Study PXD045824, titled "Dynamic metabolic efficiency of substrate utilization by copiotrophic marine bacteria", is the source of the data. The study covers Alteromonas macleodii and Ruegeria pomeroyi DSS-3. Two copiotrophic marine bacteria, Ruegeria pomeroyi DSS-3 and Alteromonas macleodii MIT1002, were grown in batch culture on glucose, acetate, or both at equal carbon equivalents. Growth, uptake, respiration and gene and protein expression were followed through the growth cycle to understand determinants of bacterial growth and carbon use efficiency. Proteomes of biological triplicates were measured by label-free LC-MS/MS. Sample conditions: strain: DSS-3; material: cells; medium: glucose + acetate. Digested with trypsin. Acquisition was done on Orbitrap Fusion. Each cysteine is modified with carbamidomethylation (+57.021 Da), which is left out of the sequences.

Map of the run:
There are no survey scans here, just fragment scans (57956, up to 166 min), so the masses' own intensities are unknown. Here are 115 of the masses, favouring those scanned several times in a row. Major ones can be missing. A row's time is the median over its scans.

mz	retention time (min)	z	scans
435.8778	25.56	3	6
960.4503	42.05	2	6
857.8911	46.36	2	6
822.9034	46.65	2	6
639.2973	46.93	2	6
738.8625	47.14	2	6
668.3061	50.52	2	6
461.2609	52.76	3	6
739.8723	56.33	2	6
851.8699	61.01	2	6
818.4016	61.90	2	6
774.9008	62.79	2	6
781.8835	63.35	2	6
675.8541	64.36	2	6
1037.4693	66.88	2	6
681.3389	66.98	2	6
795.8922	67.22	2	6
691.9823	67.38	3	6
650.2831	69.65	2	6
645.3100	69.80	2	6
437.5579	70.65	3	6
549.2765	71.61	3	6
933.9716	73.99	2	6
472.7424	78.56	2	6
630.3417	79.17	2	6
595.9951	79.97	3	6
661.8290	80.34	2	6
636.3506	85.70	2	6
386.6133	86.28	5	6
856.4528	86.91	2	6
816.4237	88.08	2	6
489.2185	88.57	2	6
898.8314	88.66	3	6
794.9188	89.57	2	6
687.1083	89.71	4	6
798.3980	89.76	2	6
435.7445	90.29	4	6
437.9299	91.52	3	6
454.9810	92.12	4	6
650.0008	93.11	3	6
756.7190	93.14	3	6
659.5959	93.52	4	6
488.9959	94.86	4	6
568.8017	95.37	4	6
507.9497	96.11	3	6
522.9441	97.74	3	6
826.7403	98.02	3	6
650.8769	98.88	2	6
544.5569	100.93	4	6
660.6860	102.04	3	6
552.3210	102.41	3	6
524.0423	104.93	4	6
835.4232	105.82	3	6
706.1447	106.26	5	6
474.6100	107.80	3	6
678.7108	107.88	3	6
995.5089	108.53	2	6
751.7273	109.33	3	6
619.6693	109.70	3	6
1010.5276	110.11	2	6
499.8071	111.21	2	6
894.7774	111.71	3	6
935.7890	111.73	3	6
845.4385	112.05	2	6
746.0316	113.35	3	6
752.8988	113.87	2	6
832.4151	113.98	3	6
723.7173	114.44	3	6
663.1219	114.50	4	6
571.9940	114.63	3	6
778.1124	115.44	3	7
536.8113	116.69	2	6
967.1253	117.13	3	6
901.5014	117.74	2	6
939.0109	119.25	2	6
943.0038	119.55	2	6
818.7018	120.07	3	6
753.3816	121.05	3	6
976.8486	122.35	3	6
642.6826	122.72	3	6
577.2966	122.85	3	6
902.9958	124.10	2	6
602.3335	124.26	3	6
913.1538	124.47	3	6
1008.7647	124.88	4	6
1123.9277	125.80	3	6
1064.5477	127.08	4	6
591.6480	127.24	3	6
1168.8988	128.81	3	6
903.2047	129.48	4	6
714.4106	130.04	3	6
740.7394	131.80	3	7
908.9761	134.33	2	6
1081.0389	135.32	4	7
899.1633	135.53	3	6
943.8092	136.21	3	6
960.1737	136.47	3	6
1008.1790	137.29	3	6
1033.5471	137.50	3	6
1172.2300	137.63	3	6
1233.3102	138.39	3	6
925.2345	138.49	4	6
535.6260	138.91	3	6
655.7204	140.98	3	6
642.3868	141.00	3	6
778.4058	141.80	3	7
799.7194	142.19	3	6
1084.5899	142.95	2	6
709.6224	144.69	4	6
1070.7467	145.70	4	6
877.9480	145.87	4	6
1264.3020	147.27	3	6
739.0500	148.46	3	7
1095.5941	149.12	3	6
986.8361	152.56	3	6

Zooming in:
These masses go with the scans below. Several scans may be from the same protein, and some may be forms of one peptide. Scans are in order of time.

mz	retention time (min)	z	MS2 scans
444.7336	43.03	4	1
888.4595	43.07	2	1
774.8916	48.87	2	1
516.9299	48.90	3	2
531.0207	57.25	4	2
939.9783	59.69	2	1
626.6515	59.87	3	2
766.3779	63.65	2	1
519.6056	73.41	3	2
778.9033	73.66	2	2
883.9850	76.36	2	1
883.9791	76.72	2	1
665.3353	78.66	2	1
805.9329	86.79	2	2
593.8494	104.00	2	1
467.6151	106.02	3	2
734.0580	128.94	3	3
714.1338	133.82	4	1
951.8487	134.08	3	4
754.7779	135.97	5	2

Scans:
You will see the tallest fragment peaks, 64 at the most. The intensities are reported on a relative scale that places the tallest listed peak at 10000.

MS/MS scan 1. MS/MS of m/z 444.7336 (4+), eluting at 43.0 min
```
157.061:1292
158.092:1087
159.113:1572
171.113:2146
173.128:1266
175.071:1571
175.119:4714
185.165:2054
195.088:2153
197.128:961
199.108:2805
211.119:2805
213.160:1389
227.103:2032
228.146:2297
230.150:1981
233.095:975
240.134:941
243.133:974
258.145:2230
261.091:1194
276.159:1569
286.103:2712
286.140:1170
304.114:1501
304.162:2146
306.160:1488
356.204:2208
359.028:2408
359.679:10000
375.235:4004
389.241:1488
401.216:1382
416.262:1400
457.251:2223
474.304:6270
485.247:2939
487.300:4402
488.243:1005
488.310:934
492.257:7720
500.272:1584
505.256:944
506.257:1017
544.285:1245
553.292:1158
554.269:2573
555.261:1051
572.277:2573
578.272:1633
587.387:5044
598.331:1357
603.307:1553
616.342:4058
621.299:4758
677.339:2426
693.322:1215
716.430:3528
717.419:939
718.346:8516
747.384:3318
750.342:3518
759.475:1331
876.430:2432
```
Peak annotations: 276.159 = y2; 389.241 = y3; 747.384 = y6; 876.430 = y7; 553.292 = y9^2; 228.146 = b2; 356.204 = b3; 485.247 = b4; 572.277 = b5; 258.145 = y2-H2O; 500.272 = y4-NH3; 544.285 = y9-H2O^2; 211.119 = b2-NH3; 554.269 = b5-H2O; 506.257 = b9-H2O^2; 457.251 = a4
First choice: ARQESVTKETEQLEK
Certainty: confident
From: Membrane fusion protein (MFP) family protein (SPO3729, Q5LM35)

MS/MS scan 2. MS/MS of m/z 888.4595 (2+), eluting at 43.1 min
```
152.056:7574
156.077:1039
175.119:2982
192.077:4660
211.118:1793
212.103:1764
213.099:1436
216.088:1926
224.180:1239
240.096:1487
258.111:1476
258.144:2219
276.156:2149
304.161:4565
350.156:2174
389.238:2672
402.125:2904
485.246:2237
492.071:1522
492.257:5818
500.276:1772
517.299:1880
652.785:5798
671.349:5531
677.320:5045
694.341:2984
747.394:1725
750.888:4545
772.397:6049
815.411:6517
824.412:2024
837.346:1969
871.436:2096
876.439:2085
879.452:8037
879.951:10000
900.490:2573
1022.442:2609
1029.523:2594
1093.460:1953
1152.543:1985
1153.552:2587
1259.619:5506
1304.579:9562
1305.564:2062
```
The same neutral mass as scan 1, at another charge and at about the same time. Recurring here: scan 1's b4, y2, y3, y6 and y7.
Peak annotations: 276.156 = y2; 389.238 = y3; 517.299 = y4; 747.394 = y6; 876.439 = y7; 485.246 = b4; 671.349 = b6; 772.397 = b7; 900.490 = b8; 1029.523 = b9; 1259.619 = b11; 694.341 = b12^2; 750.888 = b13^2; 815.411 = b14^2; 258.144 = y2-H2O; 500.276 = y4-NH3; 211.118 = b2-NH3; 879.452 = prec-H2O^2; 879.951 = prec-NH3^2; 240.096 = int QE-H2O; 258.111 = int QE
First choice: ARQESVTKETEQLEK
Certainty: confident
From: Membrane fusion protein (MFP) family protein (SPO3729, Q5LM35)

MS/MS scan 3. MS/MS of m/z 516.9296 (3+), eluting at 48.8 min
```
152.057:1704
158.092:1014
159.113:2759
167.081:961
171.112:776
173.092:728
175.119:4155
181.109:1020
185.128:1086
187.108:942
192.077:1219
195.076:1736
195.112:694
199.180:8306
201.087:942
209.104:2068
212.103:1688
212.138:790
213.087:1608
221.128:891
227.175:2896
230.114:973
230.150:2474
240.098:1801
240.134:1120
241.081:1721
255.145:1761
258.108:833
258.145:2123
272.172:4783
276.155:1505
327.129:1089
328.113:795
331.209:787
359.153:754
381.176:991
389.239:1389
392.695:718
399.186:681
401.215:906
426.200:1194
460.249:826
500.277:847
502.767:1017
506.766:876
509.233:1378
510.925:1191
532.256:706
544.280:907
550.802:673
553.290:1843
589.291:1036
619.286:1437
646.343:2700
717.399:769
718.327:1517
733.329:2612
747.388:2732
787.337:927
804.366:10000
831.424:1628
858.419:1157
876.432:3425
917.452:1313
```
Against scan 2, the neutral mass is about 227.14 Da lighter. The peaks in common include scan 2's y2, y3, y6 and y7. Moved by the same mass: that scan's b4 to 258.108 (b2 here).
Peak annotations: 276.155 = y2; 389.239 = y3; 646.343 = y5; 747.388 = y6; 876.432 = y7; 502.767 = y8^2; 553.290 = y9^2; 258.108 = b2; 258.145 = y2-H2O; 858.419 = y7-H2O; 544.280 = y9-H2O^2; 240.098 = b2-H2O; 241.081 = b2-NH3; 327.129 = b3-H2O; 328.113 = b3-NH3; 426.200 = b4-H2O; 392.695 = b7-H2O^2; 230.114 = a2; 510.925 = prec-H2O^3; 359.153 = int TEQ
First choice: QESVTKETEQLEK
Certainty: confident
From: Membrane fusion protein (MFP) family protein (SPO3729, Q5LM35)

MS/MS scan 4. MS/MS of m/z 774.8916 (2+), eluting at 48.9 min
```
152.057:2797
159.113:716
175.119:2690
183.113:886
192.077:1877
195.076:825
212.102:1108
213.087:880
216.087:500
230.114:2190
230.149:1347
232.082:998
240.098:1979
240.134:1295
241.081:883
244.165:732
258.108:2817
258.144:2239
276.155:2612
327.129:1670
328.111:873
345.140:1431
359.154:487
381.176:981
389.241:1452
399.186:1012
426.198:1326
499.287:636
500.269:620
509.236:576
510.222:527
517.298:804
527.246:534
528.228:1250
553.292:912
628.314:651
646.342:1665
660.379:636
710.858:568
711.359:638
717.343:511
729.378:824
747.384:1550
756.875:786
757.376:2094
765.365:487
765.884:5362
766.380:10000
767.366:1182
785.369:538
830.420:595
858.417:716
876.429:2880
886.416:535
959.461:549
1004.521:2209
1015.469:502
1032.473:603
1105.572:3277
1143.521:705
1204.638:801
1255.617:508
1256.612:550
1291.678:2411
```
Same neutral mass as scan 3, in a different charge state and at about the same time. Shared peaks include scan 3's b2, y2, y3, y5, y6, y7 and y9^2.
Peak annotations: 276.155 = y2; 389.241 = y3; 517.298 = y4; 646.342 = y5; 747.384 = y6; 876.429 = y7; 1004.521 = y8; 1105.572 = y9; 553.292 = y9^2; 1204.638 = y10; 1291.678 = y11; 710.858 = y12^2; 258.108 = b2; 345.140 = b3; 1032.473 = b9; 258.144 = y2-H2O; 499.287 = y4-H2O; 500.269 = y4-NH3; 729.378 = y6-H2O; 858.417 = y7-H2O; 240.098 = b2-H2O; 241.081 = b2-NH3; 327.129 = b3-H2O; 328.111 = b3-NH3; 426.198 = b4-H2O; 527.246 = b5-H2O; 528.228 = b5-NH3; 785.369 = b7-NH3; 886.416 = b8-NH3; 1015.469 = b9-NH3; 1143.521 = b10-NH3; 1255.617 = b11-H2O; 1256.612 = b11-NH3; 628.314 = b11-H2O^2; 230.114 = a2; 765.884 = prec-H2O^2; 766.380 = prec-NH3^2; 230.149 = int TK; 359.154 = int TEQ; 711.359 = y12^2 iso1
First choice: QESVTKETEQLEK
Certainty: confident
From: Membrane fusion protein (MFP) family protein (SPO3729, Q5LM35)

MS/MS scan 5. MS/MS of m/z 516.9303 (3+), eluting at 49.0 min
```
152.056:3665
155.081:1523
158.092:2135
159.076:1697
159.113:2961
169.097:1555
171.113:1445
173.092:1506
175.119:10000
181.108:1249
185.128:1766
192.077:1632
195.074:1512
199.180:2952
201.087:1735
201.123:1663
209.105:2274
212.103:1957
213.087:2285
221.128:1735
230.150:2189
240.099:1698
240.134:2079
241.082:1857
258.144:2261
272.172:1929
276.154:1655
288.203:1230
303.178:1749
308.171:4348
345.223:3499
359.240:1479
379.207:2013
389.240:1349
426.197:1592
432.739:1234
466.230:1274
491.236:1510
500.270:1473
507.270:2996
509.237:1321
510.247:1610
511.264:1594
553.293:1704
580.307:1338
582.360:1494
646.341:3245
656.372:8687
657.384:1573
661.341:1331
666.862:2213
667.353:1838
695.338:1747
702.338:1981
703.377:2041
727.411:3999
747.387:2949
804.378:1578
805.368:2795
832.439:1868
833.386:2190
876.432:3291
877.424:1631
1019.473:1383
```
The same neutral mass as scan 4, in a different charge state and at about the same time. Shared peaks include that scan's y2, y3, y5, y6, y7 and y9^2.
Peak annotations: 276.154 = y2; 389.240 = y3; 646.341 = y5; 747.387 = y6; 876.432 = y7; 553.293 = y9^2; 258.144 = y2-H2O; 500.270 = y4-NH3; 240.099 = b2-H2O; 241.082 = b2-NH3; 426.197 = b4-H2O
First choice: QESVTKETEQLEK
Certainty: confident
From: Membrane fusion protein (MFP) family protein (SPO3729, Q5LM35)

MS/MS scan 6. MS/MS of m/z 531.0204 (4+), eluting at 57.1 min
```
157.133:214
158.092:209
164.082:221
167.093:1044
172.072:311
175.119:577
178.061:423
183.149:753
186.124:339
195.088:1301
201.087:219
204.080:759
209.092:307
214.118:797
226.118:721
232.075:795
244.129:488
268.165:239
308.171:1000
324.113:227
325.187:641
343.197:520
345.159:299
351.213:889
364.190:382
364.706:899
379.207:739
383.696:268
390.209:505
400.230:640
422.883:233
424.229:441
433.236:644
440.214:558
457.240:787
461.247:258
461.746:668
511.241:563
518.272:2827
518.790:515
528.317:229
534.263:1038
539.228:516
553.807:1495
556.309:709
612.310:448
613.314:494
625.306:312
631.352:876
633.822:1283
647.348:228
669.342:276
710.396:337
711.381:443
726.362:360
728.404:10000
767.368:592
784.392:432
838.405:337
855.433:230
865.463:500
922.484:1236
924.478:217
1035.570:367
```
Peak annotations: 175.119 = y1; 390.209 = y4; 461.247 = y5; 518.272 = y6; 631.352 = y7; 728.404 = y8; 364.706 = y8^2; 865.463 = y9; 433.236 = y9^2; 922.484 = y10; 461.746 = y10^2; 1035.570 = y11; 553.807 = y12^2; 633.822 = y13^2; 422.883 = y13^3; 669.342 = y14^2; 726.362 = y16^2; 244.129 = b2; 343.197 = b3; 457.240 = b4; 556.309 = b5; 364.190 = b7^2; 784.392 = b8; 855.433 = b9; 158.092 = y1-NH3; 710.396 = y8-H2O; 711.381 = y8-NH3; 424.229 = y9-H2O^2; 625.306 = y13-NH3^2; 226.118 = b2-H2O; 325.187 = b3-H2O; 440.214 = b4-NH3; 767.368 = b8-NH3; 383.696 = b8-H2O^2; 838.405 = b9-NH3; 528.317 = a5; 167.093 = int GH-CO; 172.072 = int NG; 186.124 = int VN-CO; 195.088 = int GH; 204.080 = int AC-CO; 214.118 = int VN; 232.075 = int AC; 268.165 = int PIG; 308.171 = int LGH; 345.159 = int CAL; 379.207 = int ALGH
First choice: DKVNVNGGACALGHPIGASGAR
Certainty: confident
From: Acetyl-CoA C-acetyltransferase (SPO3408, Q5LN04)

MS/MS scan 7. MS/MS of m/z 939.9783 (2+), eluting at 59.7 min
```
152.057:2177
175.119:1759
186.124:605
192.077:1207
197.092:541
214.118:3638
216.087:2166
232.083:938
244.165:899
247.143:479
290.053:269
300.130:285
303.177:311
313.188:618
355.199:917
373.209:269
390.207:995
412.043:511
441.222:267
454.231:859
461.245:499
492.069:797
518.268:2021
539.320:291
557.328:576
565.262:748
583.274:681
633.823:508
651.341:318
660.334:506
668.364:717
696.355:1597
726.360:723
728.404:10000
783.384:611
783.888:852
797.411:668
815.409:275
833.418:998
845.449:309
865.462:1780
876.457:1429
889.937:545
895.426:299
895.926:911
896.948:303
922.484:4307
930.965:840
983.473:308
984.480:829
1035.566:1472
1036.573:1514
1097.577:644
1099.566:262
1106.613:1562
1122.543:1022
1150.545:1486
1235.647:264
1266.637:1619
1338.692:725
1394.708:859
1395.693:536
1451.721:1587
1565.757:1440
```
Peak annotations: 175.119 = y1; 303.177 = y3; 390.207 = y4; 461.245 = y5; 518.268 = y6; 728.404 = y8; 865.462 = y9; 922.484 = y10; 1035.566 = y11; 1106.613 = y12; 1266.637 = y13; 633.823 = y13^2; 1394.708 = y15; 1451.721 = y16; 726.360 = y16^2; 1565.757 = y17; 783.384 = y17^2; 889.937 = y19^2; 214.118 = b2; 313.188 = b3; 1150.545 = b12; 660.334 = y14-H2O^2; 197.092 = b2-NH3; 186.124 = a2; 1122.543 = a12; 930.965 = prec-NH3^2; 300.130 = int NGGA; 783.888 = y17^2 iso1; 1036.573 = y11 iso1
First choice: VNVNGGACALGHPIGASGAR picked at isotope +1
Certainty: confident
From: Acetyl-CoA C-acetyltransferase (SPO3408, Q5LN04)

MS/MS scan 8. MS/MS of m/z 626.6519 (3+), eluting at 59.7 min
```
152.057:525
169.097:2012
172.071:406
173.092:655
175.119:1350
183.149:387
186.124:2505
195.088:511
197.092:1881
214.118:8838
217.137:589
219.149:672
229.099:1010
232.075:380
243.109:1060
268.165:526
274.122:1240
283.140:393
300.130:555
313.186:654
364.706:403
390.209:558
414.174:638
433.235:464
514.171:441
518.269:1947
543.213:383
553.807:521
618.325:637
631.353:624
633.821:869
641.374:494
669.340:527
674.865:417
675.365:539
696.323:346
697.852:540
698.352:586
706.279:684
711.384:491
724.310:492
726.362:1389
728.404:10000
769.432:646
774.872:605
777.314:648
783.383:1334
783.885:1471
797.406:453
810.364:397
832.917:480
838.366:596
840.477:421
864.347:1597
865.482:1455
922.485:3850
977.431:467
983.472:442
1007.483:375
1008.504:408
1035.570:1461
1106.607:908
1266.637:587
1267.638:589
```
Relative to scan 6, this peptide measures about 243.12 Da lighter. Shared peaks include scan 6's y8^2, y9^2, y10, y11, y12^2, y13^2, y14^2 and y16^2. Shifted by that mass: scan 6's b4 to 214.118 (b2 here), b5 to 313.186 (b3 here).
Peak annotations: 175.119 = y1; 390.209 = y4; 518.269 = y6; 631.353 = y7; 728.404 = y8; 364.706 = y8^2; 433.235 = y9^2; 922.485 = y10; 1035.570 = y11; 1106.607 = y12; 553.807 = y12^2; 1266.637 = y13; 633.821 = y13^2; 669.340 = y14^2; 697.852 = y15^2; 726.362 = y16^2; 783.383 = y17^2; 832.917 = y18^2; 214.118 = b2; 313.186 = b3; 711.384 = y8-NH3; 774.872 = y17-NH3^2; 197.092 = b2-NH3; 186.124 = a2; 172.071 = int NG; 195.088 = int GH; 232.075 = int AC; 268.165 = int PIG; 300.130 = int NGGA; 698.352 = y15^2 iso1; 783.885 = y17^2 iso1; 1267.638 = y13 iso1
First choice: VNVNGGACALGHPIGASGAR
Certainty: confident
From: Acetyl-CoA C-acetyltransferase (SPO3408, Q5LN04)

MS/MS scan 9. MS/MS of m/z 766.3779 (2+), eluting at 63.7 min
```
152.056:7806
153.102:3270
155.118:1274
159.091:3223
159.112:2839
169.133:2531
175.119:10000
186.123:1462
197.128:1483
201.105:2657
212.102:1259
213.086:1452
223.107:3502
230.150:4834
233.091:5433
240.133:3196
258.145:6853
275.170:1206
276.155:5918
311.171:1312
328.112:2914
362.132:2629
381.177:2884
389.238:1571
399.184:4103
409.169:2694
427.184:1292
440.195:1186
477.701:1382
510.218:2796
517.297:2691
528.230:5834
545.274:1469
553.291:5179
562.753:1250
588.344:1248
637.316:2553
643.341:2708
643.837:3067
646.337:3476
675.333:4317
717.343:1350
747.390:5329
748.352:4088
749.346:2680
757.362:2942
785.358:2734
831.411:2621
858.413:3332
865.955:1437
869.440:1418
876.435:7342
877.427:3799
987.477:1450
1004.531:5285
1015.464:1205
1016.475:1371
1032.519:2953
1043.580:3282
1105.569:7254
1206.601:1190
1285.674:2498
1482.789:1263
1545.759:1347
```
Compared with scan 3, the neutral mass is about 17.03 Da lighter. The peaks in common include scan 3's y2, y3, y5, y6, y7 and y9^2.
Peak annotations: 276.155 = y2; 389.238 = y3; 517.297 = y4; 646.337 = y5; 747.390 = y6; 876.435 = y7; 1004.531 = y8; 1105.569 = y9; 553.291 = y9^2; 328.112 = b3; 427.184 = b4; 528.230 = b5; 785.358 = b7; 1015.464 = b9; 258.145 = y2-H2O; 858.413 = y7-H2O; 409.169 = b4-H2O; 510.218 = b5-H2O; 213.086 = a2; 399.184 = a4; 757.362 = prec-H2O^2; 1016.475 = b9 iso1
First choice: (-17.03)-QESVTKETEQLEK
Certainty: confident
From: Membrane fusion protein (MFP) family protein (SPO3729, Q5LM35)

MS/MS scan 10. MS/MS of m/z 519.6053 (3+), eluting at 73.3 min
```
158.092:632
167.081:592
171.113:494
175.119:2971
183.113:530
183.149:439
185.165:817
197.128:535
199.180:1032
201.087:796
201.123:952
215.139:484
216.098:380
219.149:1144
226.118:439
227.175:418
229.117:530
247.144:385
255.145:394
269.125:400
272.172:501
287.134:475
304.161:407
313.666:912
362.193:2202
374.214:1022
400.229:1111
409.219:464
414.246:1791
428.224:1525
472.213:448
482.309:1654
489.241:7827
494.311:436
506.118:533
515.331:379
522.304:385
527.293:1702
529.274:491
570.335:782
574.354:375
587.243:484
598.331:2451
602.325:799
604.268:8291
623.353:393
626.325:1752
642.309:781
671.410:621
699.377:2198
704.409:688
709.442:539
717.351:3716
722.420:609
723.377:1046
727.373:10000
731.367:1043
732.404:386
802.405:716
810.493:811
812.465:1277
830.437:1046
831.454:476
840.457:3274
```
Peak annotations: 175.119 = y1; 304.161 = y2; 489.241 = y4; 604.268 = y5; 717.351 = y6; 830.437 = y7; 428.224 = b4; 527.293 = b5; 598.331 = b6; 727.373 = b7; 840.457 = b8; 158.092 = y1-NH3; 287.134 = y2-NH3; 472.213 = y4-NH3; 587.243 = y5-NH3; 255.145 = b5-H2O^2; 400.229 = a4; 570.335 = a6; 699.377 = a7; 812.465 = a8; 171.113 = int VA; 199.180 = int LL-CO; 201.087 = int AE; 201.123 = int EV-CO; 227.175 = int LL; 229.117 = int EV
First choice: ARAEVAELLDGQER
Certainty: confident
From: Membrane fusion protein (MFP) family protein (SPO3729, Q5LM35)
Another precursor seems to contribute: PLSSEQLAEIDAQR (3+), giving 374.214 = y3; 602.325 = y5; 642.309 = b6; 731.367 = y6; 802.405 = y7

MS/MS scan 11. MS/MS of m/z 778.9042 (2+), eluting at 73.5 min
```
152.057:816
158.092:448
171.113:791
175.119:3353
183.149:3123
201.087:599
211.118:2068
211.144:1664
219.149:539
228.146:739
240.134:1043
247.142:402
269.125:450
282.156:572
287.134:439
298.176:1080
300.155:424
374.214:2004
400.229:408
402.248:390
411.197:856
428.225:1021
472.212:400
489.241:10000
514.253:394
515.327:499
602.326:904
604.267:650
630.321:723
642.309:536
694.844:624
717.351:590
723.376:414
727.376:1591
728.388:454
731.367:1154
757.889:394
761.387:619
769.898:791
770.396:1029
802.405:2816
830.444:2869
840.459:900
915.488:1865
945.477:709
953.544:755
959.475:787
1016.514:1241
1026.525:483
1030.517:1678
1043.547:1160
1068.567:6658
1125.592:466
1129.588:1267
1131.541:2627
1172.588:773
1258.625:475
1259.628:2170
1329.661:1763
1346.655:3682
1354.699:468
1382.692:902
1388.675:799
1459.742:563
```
Same neutral mass as scan 10, at another charge and at about the same time. The peaks in common include that scan's b4, b7, b8, y1, y4, y5, y6 and y7.
Peak annotations: 175.119 = y1; 489.241 = y4; 604.267 = y5; 717.351 = y6; 830.444 = y7; 959.475 = y8; 1030.517 = y9; 1129.588 = y10; 1258.625 = y11; 1329.661 = y12; 228.146 = b2; 428.225 = b4; 727.376 = b7; 840.459 = b8; 953.544 = b9; 1068.567 = b10; 1125.592 = b11; 1382.692 = b13; 158.092 = y1-NH3; 287.134 = y2-NH3; 472.212 = y4-NH3; 211.118 = b2-NH3; 282.156 = b3-NH3; 411.197 = b4-NH3; 400.229 = a4; 1354.699 = a13; 769.898 = prec-H2O^2; 770.396 = prec-NH3^2; 171.113 = int VA; 201.087 = int AE; 300.155 = int AEV
First choice: ARAEVAELLDGQER
Certainty: confident
From: Membrane fusion protein (MFP) family protein (SPO3729, Q5LM35)
Another precursor seems to contribute: PLSSEQLAEIDAQR (2+), giving 211.144 = b2; 298.176 = b3; 374.214 = y3; 514.253 = b5; 602.326 = y5; 642.309 = b6; 731.367 = y6; 802.405 = y7; 915.488 = y8; 1043.547 = y9; 1172.588 = y10; 1259.628 = y11; 1346.655 = y12; 1459.742 = y13

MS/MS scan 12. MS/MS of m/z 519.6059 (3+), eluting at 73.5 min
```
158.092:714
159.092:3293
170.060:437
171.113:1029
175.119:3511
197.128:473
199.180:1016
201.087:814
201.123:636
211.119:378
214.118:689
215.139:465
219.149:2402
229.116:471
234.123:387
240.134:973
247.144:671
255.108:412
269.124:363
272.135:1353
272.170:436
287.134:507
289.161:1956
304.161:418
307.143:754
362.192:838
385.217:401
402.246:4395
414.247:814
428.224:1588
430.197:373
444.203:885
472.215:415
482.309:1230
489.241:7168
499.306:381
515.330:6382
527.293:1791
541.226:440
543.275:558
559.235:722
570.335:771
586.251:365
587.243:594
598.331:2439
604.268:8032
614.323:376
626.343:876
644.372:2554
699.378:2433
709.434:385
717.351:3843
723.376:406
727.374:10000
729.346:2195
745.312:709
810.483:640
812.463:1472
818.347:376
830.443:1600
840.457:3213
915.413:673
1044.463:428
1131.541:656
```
Same precursor as scan 10 and at about the same time. The peaks in common include that scan's b7, b8, y1, y2, y4, y5, y6 and y7.
Peak annotations: 175.119 = y1; 304.161 = y2; 489.241 = y4; 604.268 = y5; 717.351 = y6; 830.443 = y7; 428.224 = b4; 527.293 = b5; 598.331 = b6; 727.374 = b7; 840.457 = b8; 158.092 = y1-NH3; 287.134 = y2-NH3; 472.215 = y4-NH3; 587.243 = y5-NH3; 211.119 = b2-NH3; 570.335 = a6; 699.378 = a7; 812.463 = a8; 171.113 = int VA; 201.087 = int AE; 201.123 = int EV-CO; 229.116 = int EV
First choice: ARAEVAELLDGQER
Certainty: confident
From: Membrane fusion protein (MFP) family protein (SPO3729, Q5LM35)

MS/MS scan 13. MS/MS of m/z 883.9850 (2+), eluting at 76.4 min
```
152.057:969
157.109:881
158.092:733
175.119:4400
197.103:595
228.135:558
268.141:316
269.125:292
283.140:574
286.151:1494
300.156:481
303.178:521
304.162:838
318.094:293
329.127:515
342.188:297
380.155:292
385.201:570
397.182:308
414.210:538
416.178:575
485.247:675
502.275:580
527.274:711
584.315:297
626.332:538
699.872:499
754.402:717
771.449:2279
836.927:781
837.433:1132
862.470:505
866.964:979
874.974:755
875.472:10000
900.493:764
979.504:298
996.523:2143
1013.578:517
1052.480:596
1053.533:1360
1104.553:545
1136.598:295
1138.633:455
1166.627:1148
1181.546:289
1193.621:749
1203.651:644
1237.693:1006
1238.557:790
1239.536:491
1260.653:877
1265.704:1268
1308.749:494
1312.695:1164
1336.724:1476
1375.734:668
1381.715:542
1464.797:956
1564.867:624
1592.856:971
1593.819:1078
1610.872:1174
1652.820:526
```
Peak annotations: 175.119 = y1; 303.178 = y2; 502.275 = y4; 771.449 = y7; 900.493 = y8; 1013.578 = y9; 1312.695 = y12; 1610.872 = y15; 342.188 = b3; 626.332 = b6; 754.402 = b7; 996.523 = b9; 1053.533 = b10; 527.274 = b10^2; 1166.627 = b11; 1265.704 = b12; 1336.724 = b13; 1464.797 = b14; 1592.856 = b15; 157.109 = y1-H2O; 158.092 = y1-NH3; 286.151 = y2-NH3; 414.210 = y3-NH3; 485.247 = y4-NH3; 584.315 = y5-NH3; 1593.819 = y15-NH3; 197.103 = b2-NH3; 979.504 = b9-NH3; 1138.633 = a11; 1308.749 = a13; 1564.867 = a15; 874.974 = prec-H2O^2; 875.472 = prec-NH3^2; 300.156 = int IEG
First choice: RGQIGNQIEGIVAQQR
Certainty: confident
From: Membrane fusion protein (MFP) family protein (SPO3729, Q5LM35)

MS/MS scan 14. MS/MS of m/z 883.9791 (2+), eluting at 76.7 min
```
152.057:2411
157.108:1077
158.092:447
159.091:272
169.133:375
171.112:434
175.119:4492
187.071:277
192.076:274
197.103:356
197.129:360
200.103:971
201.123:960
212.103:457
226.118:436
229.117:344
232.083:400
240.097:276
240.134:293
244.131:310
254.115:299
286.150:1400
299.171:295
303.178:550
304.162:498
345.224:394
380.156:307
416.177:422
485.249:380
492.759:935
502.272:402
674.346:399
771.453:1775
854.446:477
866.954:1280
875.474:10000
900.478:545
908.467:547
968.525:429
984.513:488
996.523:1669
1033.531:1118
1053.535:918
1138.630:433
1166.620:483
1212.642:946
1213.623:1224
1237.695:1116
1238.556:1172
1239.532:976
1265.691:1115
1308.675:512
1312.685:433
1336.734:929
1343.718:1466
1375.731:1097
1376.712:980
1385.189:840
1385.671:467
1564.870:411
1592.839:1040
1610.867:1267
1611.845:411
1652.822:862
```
The same precursor as scan 13 and at about the same time. Recurring here: that scan's b15, y1, y2, y4, y7, y8, y12 and y15.
Peak annotations: 175.119 = y1; 303.178 = y2; 502.272 = y4; 771.453 = y7; 900.478 = y8; 1312.685 = y12; 1610.867 = y15; 996.523 = b9; 1053.535 = b10; 1166.620 = b11; 1265.691 = b12; 1336.734 = b13; 1592.839 = b15; 157.108 = y1-H2O; 158.092 = y1-NH3; 286.150 = y2-NH3; 485.249 = y4-NH3; 197.103 = b2-NH3; 968.525 = a9; 1138.630 = a11; 1237.695 = a12; 875.474 = prec-NH3^2; 171.112 = int IG; 187.071 = int EG; 200.103 = int AQ; 299.171 = int GQI
First choice: RGQIGNQIEGIVAQQR
Certainty: probable
From: Membrane fusion protein (MFP) family protein (SPO3729, Q5LM35)

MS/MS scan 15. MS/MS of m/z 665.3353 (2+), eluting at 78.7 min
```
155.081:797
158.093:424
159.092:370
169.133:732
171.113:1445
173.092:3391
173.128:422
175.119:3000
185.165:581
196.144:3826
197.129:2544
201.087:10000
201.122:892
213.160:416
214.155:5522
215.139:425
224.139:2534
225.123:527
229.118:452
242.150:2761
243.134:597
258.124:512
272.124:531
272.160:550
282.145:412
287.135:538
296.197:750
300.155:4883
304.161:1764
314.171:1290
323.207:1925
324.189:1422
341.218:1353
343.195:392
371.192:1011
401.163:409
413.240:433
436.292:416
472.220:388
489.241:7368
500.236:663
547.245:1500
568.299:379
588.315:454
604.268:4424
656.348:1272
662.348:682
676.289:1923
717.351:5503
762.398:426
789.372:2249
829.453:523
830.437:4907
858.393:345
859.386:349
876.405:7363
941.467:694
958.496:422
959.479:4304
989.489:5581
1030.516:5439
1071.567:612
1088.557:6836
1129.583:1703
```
Peak annotations: 175.119 = y1; 304.161 = y2; 489.241 = y4; 604.268 = y5; 717.351 = y6; 830.437 = y7; 959.479 = y8; 1030.516 = y9; 1129.583 = y10; 201.087 = b2; 300.155 = b3; 371.192 = b4; 500.236 = b5; 158.093 = y1-NH3; 287.135 = y2-NH3; 472.220 = y4-NH3; 941.467 = y8-H2O; 282.145 = b3-H2O; 173.092 = a2; 272.160 = a3; 343.195 = a4; 171.113 = int VA; 201.122 = int EV-CO; 215.139 = int EL-CO; 225.123 = int EL-H2O; 229.118 = int EV; 243.134 = int EL; 314.171 = int AEL; 413.240 = int VAEL
First choice: AEVAELLDGQER
Certainty: possible
Other possibilities: AEVAELIDGQER [possible]
The sequence fits with Ile and with Leu.
From: Membrane fusion protein (MFP) family protein (SPO3729, Q5LM35)
Another precursor seems to contribute: QIVLSLENEER (2+), giving 242.150 = b2; 341.218 = b3; 547.245 = y4; 676.289 = y5; 789.372 = y6; 876.405 = y7; 989.489 = y8; 1088.557 = y9

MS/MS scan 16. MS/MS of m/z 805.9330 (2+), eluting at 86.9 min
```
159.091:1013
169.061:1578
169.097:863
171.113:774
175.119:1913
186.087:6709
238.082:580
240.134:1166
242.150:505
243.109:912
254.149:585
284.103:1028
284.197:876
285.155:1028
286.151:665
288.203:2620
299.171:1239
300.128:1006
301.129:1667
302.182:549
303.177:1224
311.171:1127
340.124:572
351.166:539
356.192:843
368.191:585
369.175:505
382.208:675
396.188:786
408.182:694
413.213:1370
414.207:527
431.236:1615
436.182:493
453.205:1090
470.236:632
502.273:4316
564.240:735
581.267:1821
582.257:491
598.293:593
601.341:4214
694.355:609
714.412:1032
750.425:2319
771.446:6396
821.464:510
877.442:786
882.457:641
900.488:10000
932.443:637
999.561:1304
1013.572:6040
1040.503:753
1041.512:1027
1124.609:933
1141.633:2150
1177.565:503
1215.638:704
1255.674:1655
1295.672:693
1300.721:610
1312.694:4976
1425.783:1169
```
Relative to scan 14, the neutral mass is about 156.09 Da lighter. Shared peaks include that scan's y1, y2, y4, y7, y8 and y12.
Peak annotations: 175.119 = y1; 303.177 = y2; 431.236 = y3; 502.273 = y4; 601.341 = y5; 771.446 = y7; 900.488 = y8; 1013.572 = y9; 1141.633 = y10; 1255.674 = y11; 1312.694 = y12; 1425.783 = y13; 186.087 = b2; 299.171 = b3; 356.192 = b4; 470.236 = b5; 598.293 = b6; 286.151 = y2-NH3; 414.207 = y3-NH3; 1124.609 = y10-NH3; 1295.672 = y12-NH3; 169.061 = b2-NH3; 453.205 = b5-NH3; 581.267 = b6-NH3; 694.355 = b7-NH3; 171.113 = int IG; 242.150 = int QI; 243.109 = int NQ; 284.197 = int IVA; 285.155 = int IGN; 300.128 = int GNQ; 413.213 = int QIGN
First choice: GQIGNQIEGIVAQQR
Certainty: confident
From: Membrane fusion protein (MFP) family protein (SPO3729, Q5LM35)

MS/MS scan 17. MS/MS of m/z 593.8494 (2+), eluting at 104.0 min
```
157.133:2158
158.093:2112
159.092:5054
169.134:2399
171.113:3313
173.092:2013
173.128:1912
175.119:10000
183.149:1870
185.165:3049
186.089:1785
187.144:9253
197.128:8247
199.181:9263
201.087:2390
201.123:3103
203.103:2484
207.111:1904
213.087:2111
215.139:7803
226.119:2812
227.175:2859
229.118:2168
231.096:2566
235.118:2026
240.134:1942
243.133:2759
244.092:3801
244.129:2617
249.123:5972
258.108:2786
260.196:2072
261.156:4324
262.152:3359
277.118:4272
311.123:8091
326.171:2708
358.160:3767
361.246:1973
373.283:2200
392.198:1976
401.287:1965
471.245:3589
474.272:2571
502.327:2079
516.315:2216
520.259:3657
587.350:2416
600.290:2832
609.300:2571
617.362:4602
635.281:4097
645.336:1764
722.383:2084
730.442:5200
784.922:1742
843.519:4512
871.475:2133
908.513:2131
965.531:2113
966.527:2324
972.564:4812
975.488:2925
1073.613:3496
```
Peak annotations: 260.196 = y2; 373.283 = y3; 502.327 = y4; 730.442 = y6; 843.519 = y7; 972.564 = y8; 1073.613 = y9; 215.139 = b2; 197.128 = b2-H2O; 326.171 = b3-H2O; 187.144 = a2; 358.160 = int EID; 471.245 = int EIDI
First choice: ITEIDIEILK
Certainty: confident
From: Membrane fusion protein (MFP) family protein (SPO3729, Q5LM35)

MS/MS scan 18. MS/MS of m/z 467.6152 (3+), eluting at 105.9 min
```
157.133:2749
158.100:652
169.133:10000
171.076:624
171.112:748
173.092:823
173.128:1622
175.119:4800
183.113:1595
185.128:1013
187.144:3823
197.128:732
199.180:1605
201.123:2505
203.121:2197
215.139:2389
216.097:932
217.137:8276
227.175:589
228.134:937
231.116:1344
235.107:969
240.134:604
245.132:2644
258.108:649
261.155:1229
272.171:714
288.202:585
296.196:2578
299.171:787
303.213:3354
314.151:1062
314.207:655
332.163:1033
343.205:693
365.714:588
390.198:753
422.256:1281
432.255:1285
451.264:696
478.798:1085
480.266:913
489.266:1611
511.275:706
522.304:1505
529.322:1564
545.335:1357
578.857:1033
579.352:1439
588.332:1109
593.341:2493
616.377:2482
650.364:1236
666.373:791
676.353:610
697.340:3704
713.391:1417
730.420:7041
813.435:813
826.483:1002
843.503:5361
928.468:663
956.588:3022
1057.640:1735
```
Peak annotations: 175.119 = y1; 303.213 = y2; 432.255 = y3; 545.335 = y4; 616.377 = y5; 730.420 = y6; 365.714 = y6^2; 843.503 = y7; 422.256 = y7^2; 956.588 = y8; 478.798 = y8^2; 1057.640 = y9; 529.322 = y9^2; 578.857 = y10^2; 245.132 = b2; 713.391 = y6-NH3; 826.483 = y7-NH3; 217.137 = a2; 173.128 = int VT-CO; 183.113 = int VT-H2O; 187.144 = int TL-CO; 197.128 = int TL-H2O; 199.180 = int LL-CO; 201.123 = int VT; 203.121 = int MV-CO; 215.139 = int TL; 227.175 = int LL; 228.134 = int LN; 231.116 = int MV; 296.196 = int VTL-H2O; 299.171 = int LNA; 314.151 = int MVT-H2O; 314.207 = int VTL; 332.163 = int MVT
First choice: IMVTLLNALEKR
Certainty: confident
From: Acetyl-CoA C-acetyltransferase (SPO3408, Q5LN04)
Another precursor seems to contribute: ALSGAADFSVHAPR (3+), giving 185.128 = b2; 272.171 = y2; 480.266 = y4; 666.373 = y6; 813.435 = y7; 928.468 = y8

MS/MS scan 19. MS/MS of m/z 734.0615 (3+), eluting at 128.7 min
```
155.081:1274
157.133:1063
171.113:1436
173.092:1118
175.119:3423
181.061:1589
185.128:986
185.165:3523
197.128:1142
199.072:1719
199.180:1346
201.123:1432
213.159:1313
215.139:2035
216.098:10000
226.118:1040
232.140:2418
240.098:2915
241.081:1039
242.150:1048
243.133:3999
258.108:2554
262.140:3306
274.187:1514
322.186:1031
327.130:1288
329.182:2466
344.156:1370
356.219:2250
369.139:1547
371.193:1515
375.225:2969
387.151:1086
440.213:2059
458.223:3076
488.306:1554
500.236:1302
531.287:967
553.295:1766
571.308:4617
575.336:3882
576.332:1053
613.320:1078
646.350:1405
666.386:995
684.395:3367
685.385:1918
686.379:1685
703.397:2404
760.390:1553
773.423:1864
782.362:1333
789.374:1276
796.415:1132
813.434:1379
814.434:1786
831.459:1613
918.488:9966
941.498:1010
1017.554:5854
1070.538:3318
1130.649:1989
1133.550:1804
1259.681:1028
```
Peak annotations: 262.140 = y2; 375.225 = y3; 488.306 = y4; 575.336 = y5; 703.397 = y6; 831.459 = y7; 918.488 = y8; 1017.554 = y9; 1130.649 = y10; 1259.681 = y11; 216.098 = b2; 329.182 = b3; 458.223 = b4; 571.308 = b5; 684.395 = b6; 813.434 = b7; 941.498 = b8; 1070.538 = b9; 685.385 = y6-H2O; 686.379 = y6-NH3; 814.434 = y7-NH3; 199.072 = b2-NH3; 440.213 = b4-H2O; 553.295 = b5-H2O; 666.386 = b6-H2O; 796.415 = b7-NH3; 185.165 = int LV-CO; 201.123 = int SL; 213.159 = int LV; 215.139 = int LE-CO; 240.098 = int EQ-H2O; 242.150 = int QL; 243.133 = int LE; 258.108 = int EQ; 344.156 = int SQQ; 356.219 = int LEL; 369.139 = int EQE-H2O; 371.193 = int QLE; 387.151 = int EQE; 500.236 = int IEQE
First choice: SQLELIEQELVSQQSLLDK
Certainty: confident
From: Membrane fusion protein (MFP) family protein (SPO3729, Q5LM35)

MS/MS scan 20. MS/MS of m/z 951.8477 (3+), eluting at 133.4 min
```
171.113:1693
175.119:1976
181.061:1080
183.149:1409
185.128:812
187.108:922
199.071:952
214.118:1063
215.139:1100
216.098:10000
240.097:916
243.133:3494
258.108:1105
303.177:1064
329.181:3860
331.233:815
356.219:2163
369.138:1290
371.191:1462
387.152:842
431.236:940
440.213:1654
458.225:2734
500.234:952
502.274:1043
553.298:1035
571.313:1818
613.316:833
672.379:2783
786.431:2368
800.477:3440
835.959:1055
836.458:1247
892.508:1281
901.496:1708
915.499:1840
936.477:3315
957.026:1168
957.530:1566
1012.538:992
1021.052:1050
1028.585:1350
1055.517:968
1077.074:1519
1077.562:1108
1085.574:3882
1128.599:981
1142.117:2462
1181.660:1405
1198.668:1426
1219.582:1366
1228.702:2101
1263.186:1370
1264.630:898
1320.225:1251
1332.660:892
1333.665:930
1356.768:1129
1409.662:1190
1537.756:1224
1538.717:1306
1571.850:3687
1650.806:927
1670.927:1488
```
Against scan 19, this peptide measures about 653.36 Da heavier. The peaks in common include that scan's b2, b3, b4 and b5. Shifted by that mass: that scan's y2 to 915.499 (y9 here), y3 to 1028.585 (y10 here), y5 to 1228.702 (y12 here), y6 to 1356.768 (y13 here), y8 to 1571.850 (y15 here).
Peak annotations: 175.119 = y1; 303.177 = y3; 431.236 = y4; 502.274 = y5; 672.379 = y7; 800.477 = y8; 915.499 = y9; 1028.585 = y10; 1228.702 = y12; 1356.768 = y13; 1571.850 = y15; 786.431 = y15^2; 1670.927 = y16; 835.959 = y16^2; 892.508 = y17^2; 957.026 = y18^2; 1021.052 = y19^2; 1085.574 = y20^2; 1142.117 = y21^2; 1198.668 = y22^2; 1263.186 = y23^2; 216.098 = b2; 329.181 = b3; 458.225 = b4; 571.313 = b5; 1012.538 = y19-NH3^2; 1077.074 = y20-NH3^2; 199.071 = b2-NH3; 440.213 = b4-H2O; 553.298 = b5-H2O; 185.128 = int LA; 187.108 = int VS; 215.139 = int LE-CO; 240.097 = int EQ-H2O; 243.133 = int LE; 258.108 = int EQ; 356.219 = int LEL; 369.138 = int EQE-H2O; 371.191 = int QLE; 387.152 = int EQE; 500.234 = int IEQE; 836.458 = y16^2 iso1; 957.530 = y18^2 iso1
First choice: SQLELIEQELVSQQSLLDKGLAQAGR
Certainty: confident
From: Membrane fusion protein (MFP) family protein (SPO3729, Q5LM35)
Another precursor seems to contribute: AVVAGEYDHLPEGAFYMVGGIDEVIAK (3+), giving 171.113 = b2; 331.233 = y3; 901.496 = y9; 1055.517 = b10; 1409.662 = b14

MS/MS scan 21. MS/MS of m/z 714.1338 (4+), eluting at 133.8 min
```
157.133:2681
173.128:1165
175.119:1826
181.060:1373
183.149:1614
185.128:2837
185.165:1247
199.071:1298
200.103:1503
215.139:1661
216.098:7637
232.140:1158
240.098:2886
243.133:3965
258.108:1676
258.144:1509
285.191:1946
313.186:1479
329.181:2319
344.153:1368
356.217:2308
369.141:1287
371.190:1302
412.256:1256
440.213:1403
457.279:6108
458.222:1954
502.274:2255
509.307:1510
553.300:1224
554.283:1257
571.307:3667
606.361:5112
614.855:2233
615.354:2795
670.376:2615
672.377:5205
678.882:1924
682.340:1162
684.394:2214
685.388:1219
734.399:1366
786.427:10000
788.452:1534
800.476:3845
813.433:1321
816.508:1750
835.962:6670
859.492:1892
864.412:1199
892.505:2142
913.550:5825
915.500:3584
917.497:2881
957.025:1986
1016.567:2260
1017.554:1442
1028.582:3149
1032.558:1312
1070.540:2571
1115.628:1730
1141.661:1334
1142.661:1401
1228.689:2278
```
Same neutral mass as scan 20, at another charge and at about the same time. The peaks in common include scan 20's y8, y9, y10, y12, y15^2, y16^2, y17^2 and y18^2.
Peak annotations: 175.119 = y1; 232.140 = y2; 502.274 = y5; 615.354 = y6; 672.377 = y7; 800.476 = y8; 915.500 = y9; 1028.582 = y10; 1141.661 = y11; 1228.689 = y12; 614.855 = y12^2; 678.882 = y13^2; 786.427 = y15^2; 835.962 = y16^2; 892.505 = y17^2; 957.025 = y18^2; 216.098 = b2; 329.181 = b3; 458.222 = b4; 571.307 = b5; 684.394 = b6; 813.433 = b7; 1070.540 = b9; 670.376 = y13-NH3^2; 734.399 = y14-NH3^2; 199.071 = b2-NH3; 440.213 = b4-H2O; 553.300 = b5-H2O; 554.283 = b5-NH3; 157.133 = int LA-CO; 185.128 = int LA; 200.103 = int AQ; 215.139 = int LE-CO; 240.098 = int EQ-H2O; 243.133 = int LE; 258.108 = int EQ; 313.186 = int LAQ; 344.153 = int SQQ; 356.217 = int LEL; 371.190 = int QLE; 1142.661 = y11 iso1
First choice: SQLELIEQELVSQQSLLDKGLAQAGR
Certainty: probable
From: Membrane fusion protein (MFP) family protein (SPO3729, Q5LM35)

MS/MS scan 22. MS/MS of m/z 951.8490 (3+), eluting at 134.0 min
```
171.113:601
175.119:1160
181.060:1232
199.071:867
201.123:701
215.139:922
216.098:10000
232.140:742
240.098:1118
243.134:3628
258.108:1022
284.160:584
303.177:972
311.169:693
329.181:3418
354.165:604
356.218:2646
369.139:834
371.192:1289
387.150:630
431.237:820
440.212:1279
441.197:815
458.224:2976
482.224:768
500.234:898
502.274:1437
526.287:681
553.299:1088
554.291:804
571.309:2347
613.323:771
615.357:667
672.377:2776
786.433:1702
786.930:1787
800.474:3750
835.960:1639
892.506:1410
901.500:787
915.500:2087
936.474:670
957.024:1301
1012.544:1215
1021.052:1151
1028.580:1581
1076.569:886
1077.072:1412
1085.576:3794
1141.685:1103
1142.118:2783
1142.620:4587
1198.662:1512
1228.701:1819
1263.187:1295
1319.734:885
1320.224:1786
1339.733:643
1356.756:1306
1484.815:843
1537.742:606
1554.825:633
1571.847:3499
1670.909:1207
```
Same precursor as scan 20. The peaks in common include scan 20's y16^2, y17^2, y18^2, y19^2, y20^2, y21^2, y22^2 and y23^2.
Peak annotations: 175.119 = y1; 232.140 = y2; 303.177 = y3; 431.237 = y4; 502.274 = y5; 615.357 = y6; 672.377 = y7; 800.474 = y8; 915.500 = y9; 1028.580 = y10; 1228.701 = y12; 1356.756 = y13; 1484.815 = y14; 1571.847 = y15; 786.433 = y15^2; 1670.909 = y16; 835.960 = y16^2; 892.506 = y17^2; 957.024 = y18^2; 1021.052 = y19^2; 1085.576 = y20^2; 1142.118 = y21^2; 1198.662 = y22^2; 1263.187 = y23^2; 1319.734 = y24^2; 216.098 = b2; 329.181 = b3; 458.224 = b4; 571.309 = b5; 1339.733 = y13-NH3; 1554.825 = y15-NH3; 1012.544 = y19-NH3^2; 1076.569 = y20-H2O^2; 1077.072 = y20-NH3^2; 199.071 = b2-NH3; 311.169 = b3-H2O; 440.212 = b4-H2O; 441.197 = b4-NH3; 553.299 = b5-H2O; 171.113 = int GL; 201.123 = int SL; 215.139 = int LE-CO; 240.098 = int EQ-H2O; 243.134 = int LE; 258.108 = int EQ; 356.218 = int LEL; 369.139 = int EQE-H2O; 371.192 = int QLE; 387.150 = int EQE; 500.234 = int IEQE; 786.930 = y15^2 iso1; 1142.620 = y21^2 iso1
First choice: SQLELIEQELVSQQSLLDKGLAQAGR
Certainty: confident
From: Membrane fusion protein (MFP) family protein (SPO3729, Q5LM35)

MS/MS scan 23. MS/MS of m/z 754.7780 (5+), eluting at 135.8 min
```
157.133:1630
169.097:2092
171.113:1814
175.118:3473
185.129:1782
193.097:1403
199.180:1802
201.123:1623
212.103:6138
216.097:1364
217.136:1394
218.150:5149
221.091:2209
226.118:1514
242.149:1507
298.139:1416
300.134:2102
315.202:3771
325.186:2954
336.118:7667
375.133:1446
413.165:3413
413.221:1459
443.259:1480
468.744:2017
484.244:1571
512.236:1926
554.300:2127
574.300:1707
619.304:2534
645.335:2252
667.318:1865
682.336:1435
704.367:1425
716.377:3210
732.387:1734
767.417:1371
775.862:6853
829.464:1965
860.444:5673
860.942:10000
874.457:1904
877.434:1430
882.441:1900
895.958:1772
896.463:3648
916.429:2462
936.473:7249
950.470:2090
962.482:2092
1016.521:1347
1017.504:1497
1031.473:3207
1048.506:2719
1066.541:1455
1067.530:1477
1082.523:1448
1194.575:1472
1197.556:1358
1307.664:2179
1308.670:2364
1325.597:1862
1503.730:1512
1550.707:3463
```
Peak annotations: nothing assigned
First choice: unidentified

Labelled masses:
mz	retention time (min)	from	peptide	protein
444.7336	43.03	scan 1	ARQESVTKETEQLEK	Membrane fusion protein (MFP) family protein (Q5LM35)
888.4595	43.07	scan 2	ARQESVTKETEQLEK	Membrane fusion protein (MFP) family protein (Q5LM35)
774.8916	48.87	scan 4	QESVTKETEQLEK	Membrane fusion protein (MFP) family protein (Q5LM35)
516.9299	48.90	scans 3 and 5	QESVTKETEQLEK	Membrane fusion protein (MFP) family protein (Q5LM35)
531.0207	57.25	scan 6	DKVNVNGGACALGHPIGASGAR	Acetyl-CoA C-acetyltransferase (Q5LN04)
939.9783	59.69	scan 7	VNVNGGACALGHPIGASGAR picked at isotope +1	Acetyl-CoA C-acetyltransferase (Q5LN04)
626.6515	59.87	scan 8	VNVNGGACALGHPIGASGAR	Acetyl-CoA C-acetyltransferase (Q5LN04)
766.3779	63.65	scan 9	(-17.03)-QESVTKETEQLEK	Membrane fusion protein (MFP) family protein (Q5LM35)
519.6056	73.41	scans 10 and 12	ARAEVAELLDGQER	Membrane fusion protein (MFP) family protein (Q5LM35)
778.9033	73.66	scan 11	ARAEVAELLDGQER	Membrane fusion protein (MFP) family protein (Q5LM35)
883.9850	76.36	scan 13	RGQIGNQIEGIVAQQR	Membrane fusion protein (MFP) family protein (Q5LM35)
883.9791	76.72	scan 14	RGQIGNQIEGIVAQQR	Membrane fusion protein (MFP) family protein (Q5LM35)
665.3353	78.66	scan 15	AEVAELLDGQER (I or L uncertain)	Membrane fusion protein (MFP) family protein (Q5LM35)
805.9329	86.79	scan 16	GQIGNQIEGIVAQQR	Membrane fusion protein (MFP) family protein (Q5LM35)
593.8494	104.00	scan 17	ITEIDIEILK	Membrane fusion protein (MFP) family protein (Q5LM35)
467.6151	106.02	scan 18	IMVTLLNALEKR	Acetyl-CoA C-acetyltransferase (Q5LN04)
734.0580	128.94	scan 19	SQLELIEQELVSQQSLLDK	Membrane fusion protein (MFP) family protein (Q5LM35)
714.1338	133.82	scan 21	SQLELIEQELVSQQSLLDKGLAQAGR	Membrane fusion protein (MFP) family protein (Q5LM35)
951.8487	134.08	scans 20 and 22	SQLELIEQELVSQQSLLDKGLAQAGR	Membrane fusion protein (MFP) family protein (Q5LM35)
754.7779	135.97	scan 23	unknown	-

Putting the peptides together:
- Scans 1, 2, 3, 4, 5, 9, 10, 11, 12, 13, 14, 15, 16, 17, 19, 20, 21 and 22: 9 peptides of Membrane fusion protein (MFP) family protein (SPO3729, Q5LM35). These scans cover residues 130-143, 147-161, 163-178, 182-207 and 236-245 of its 433 residues.
- Scans 6, 7, 8 and 18: 3 peptides of Acetyl-CoA C-acetyltransferase (SPO3408, Q5LN04). These scans cover residues 333-366 of its 390 residues.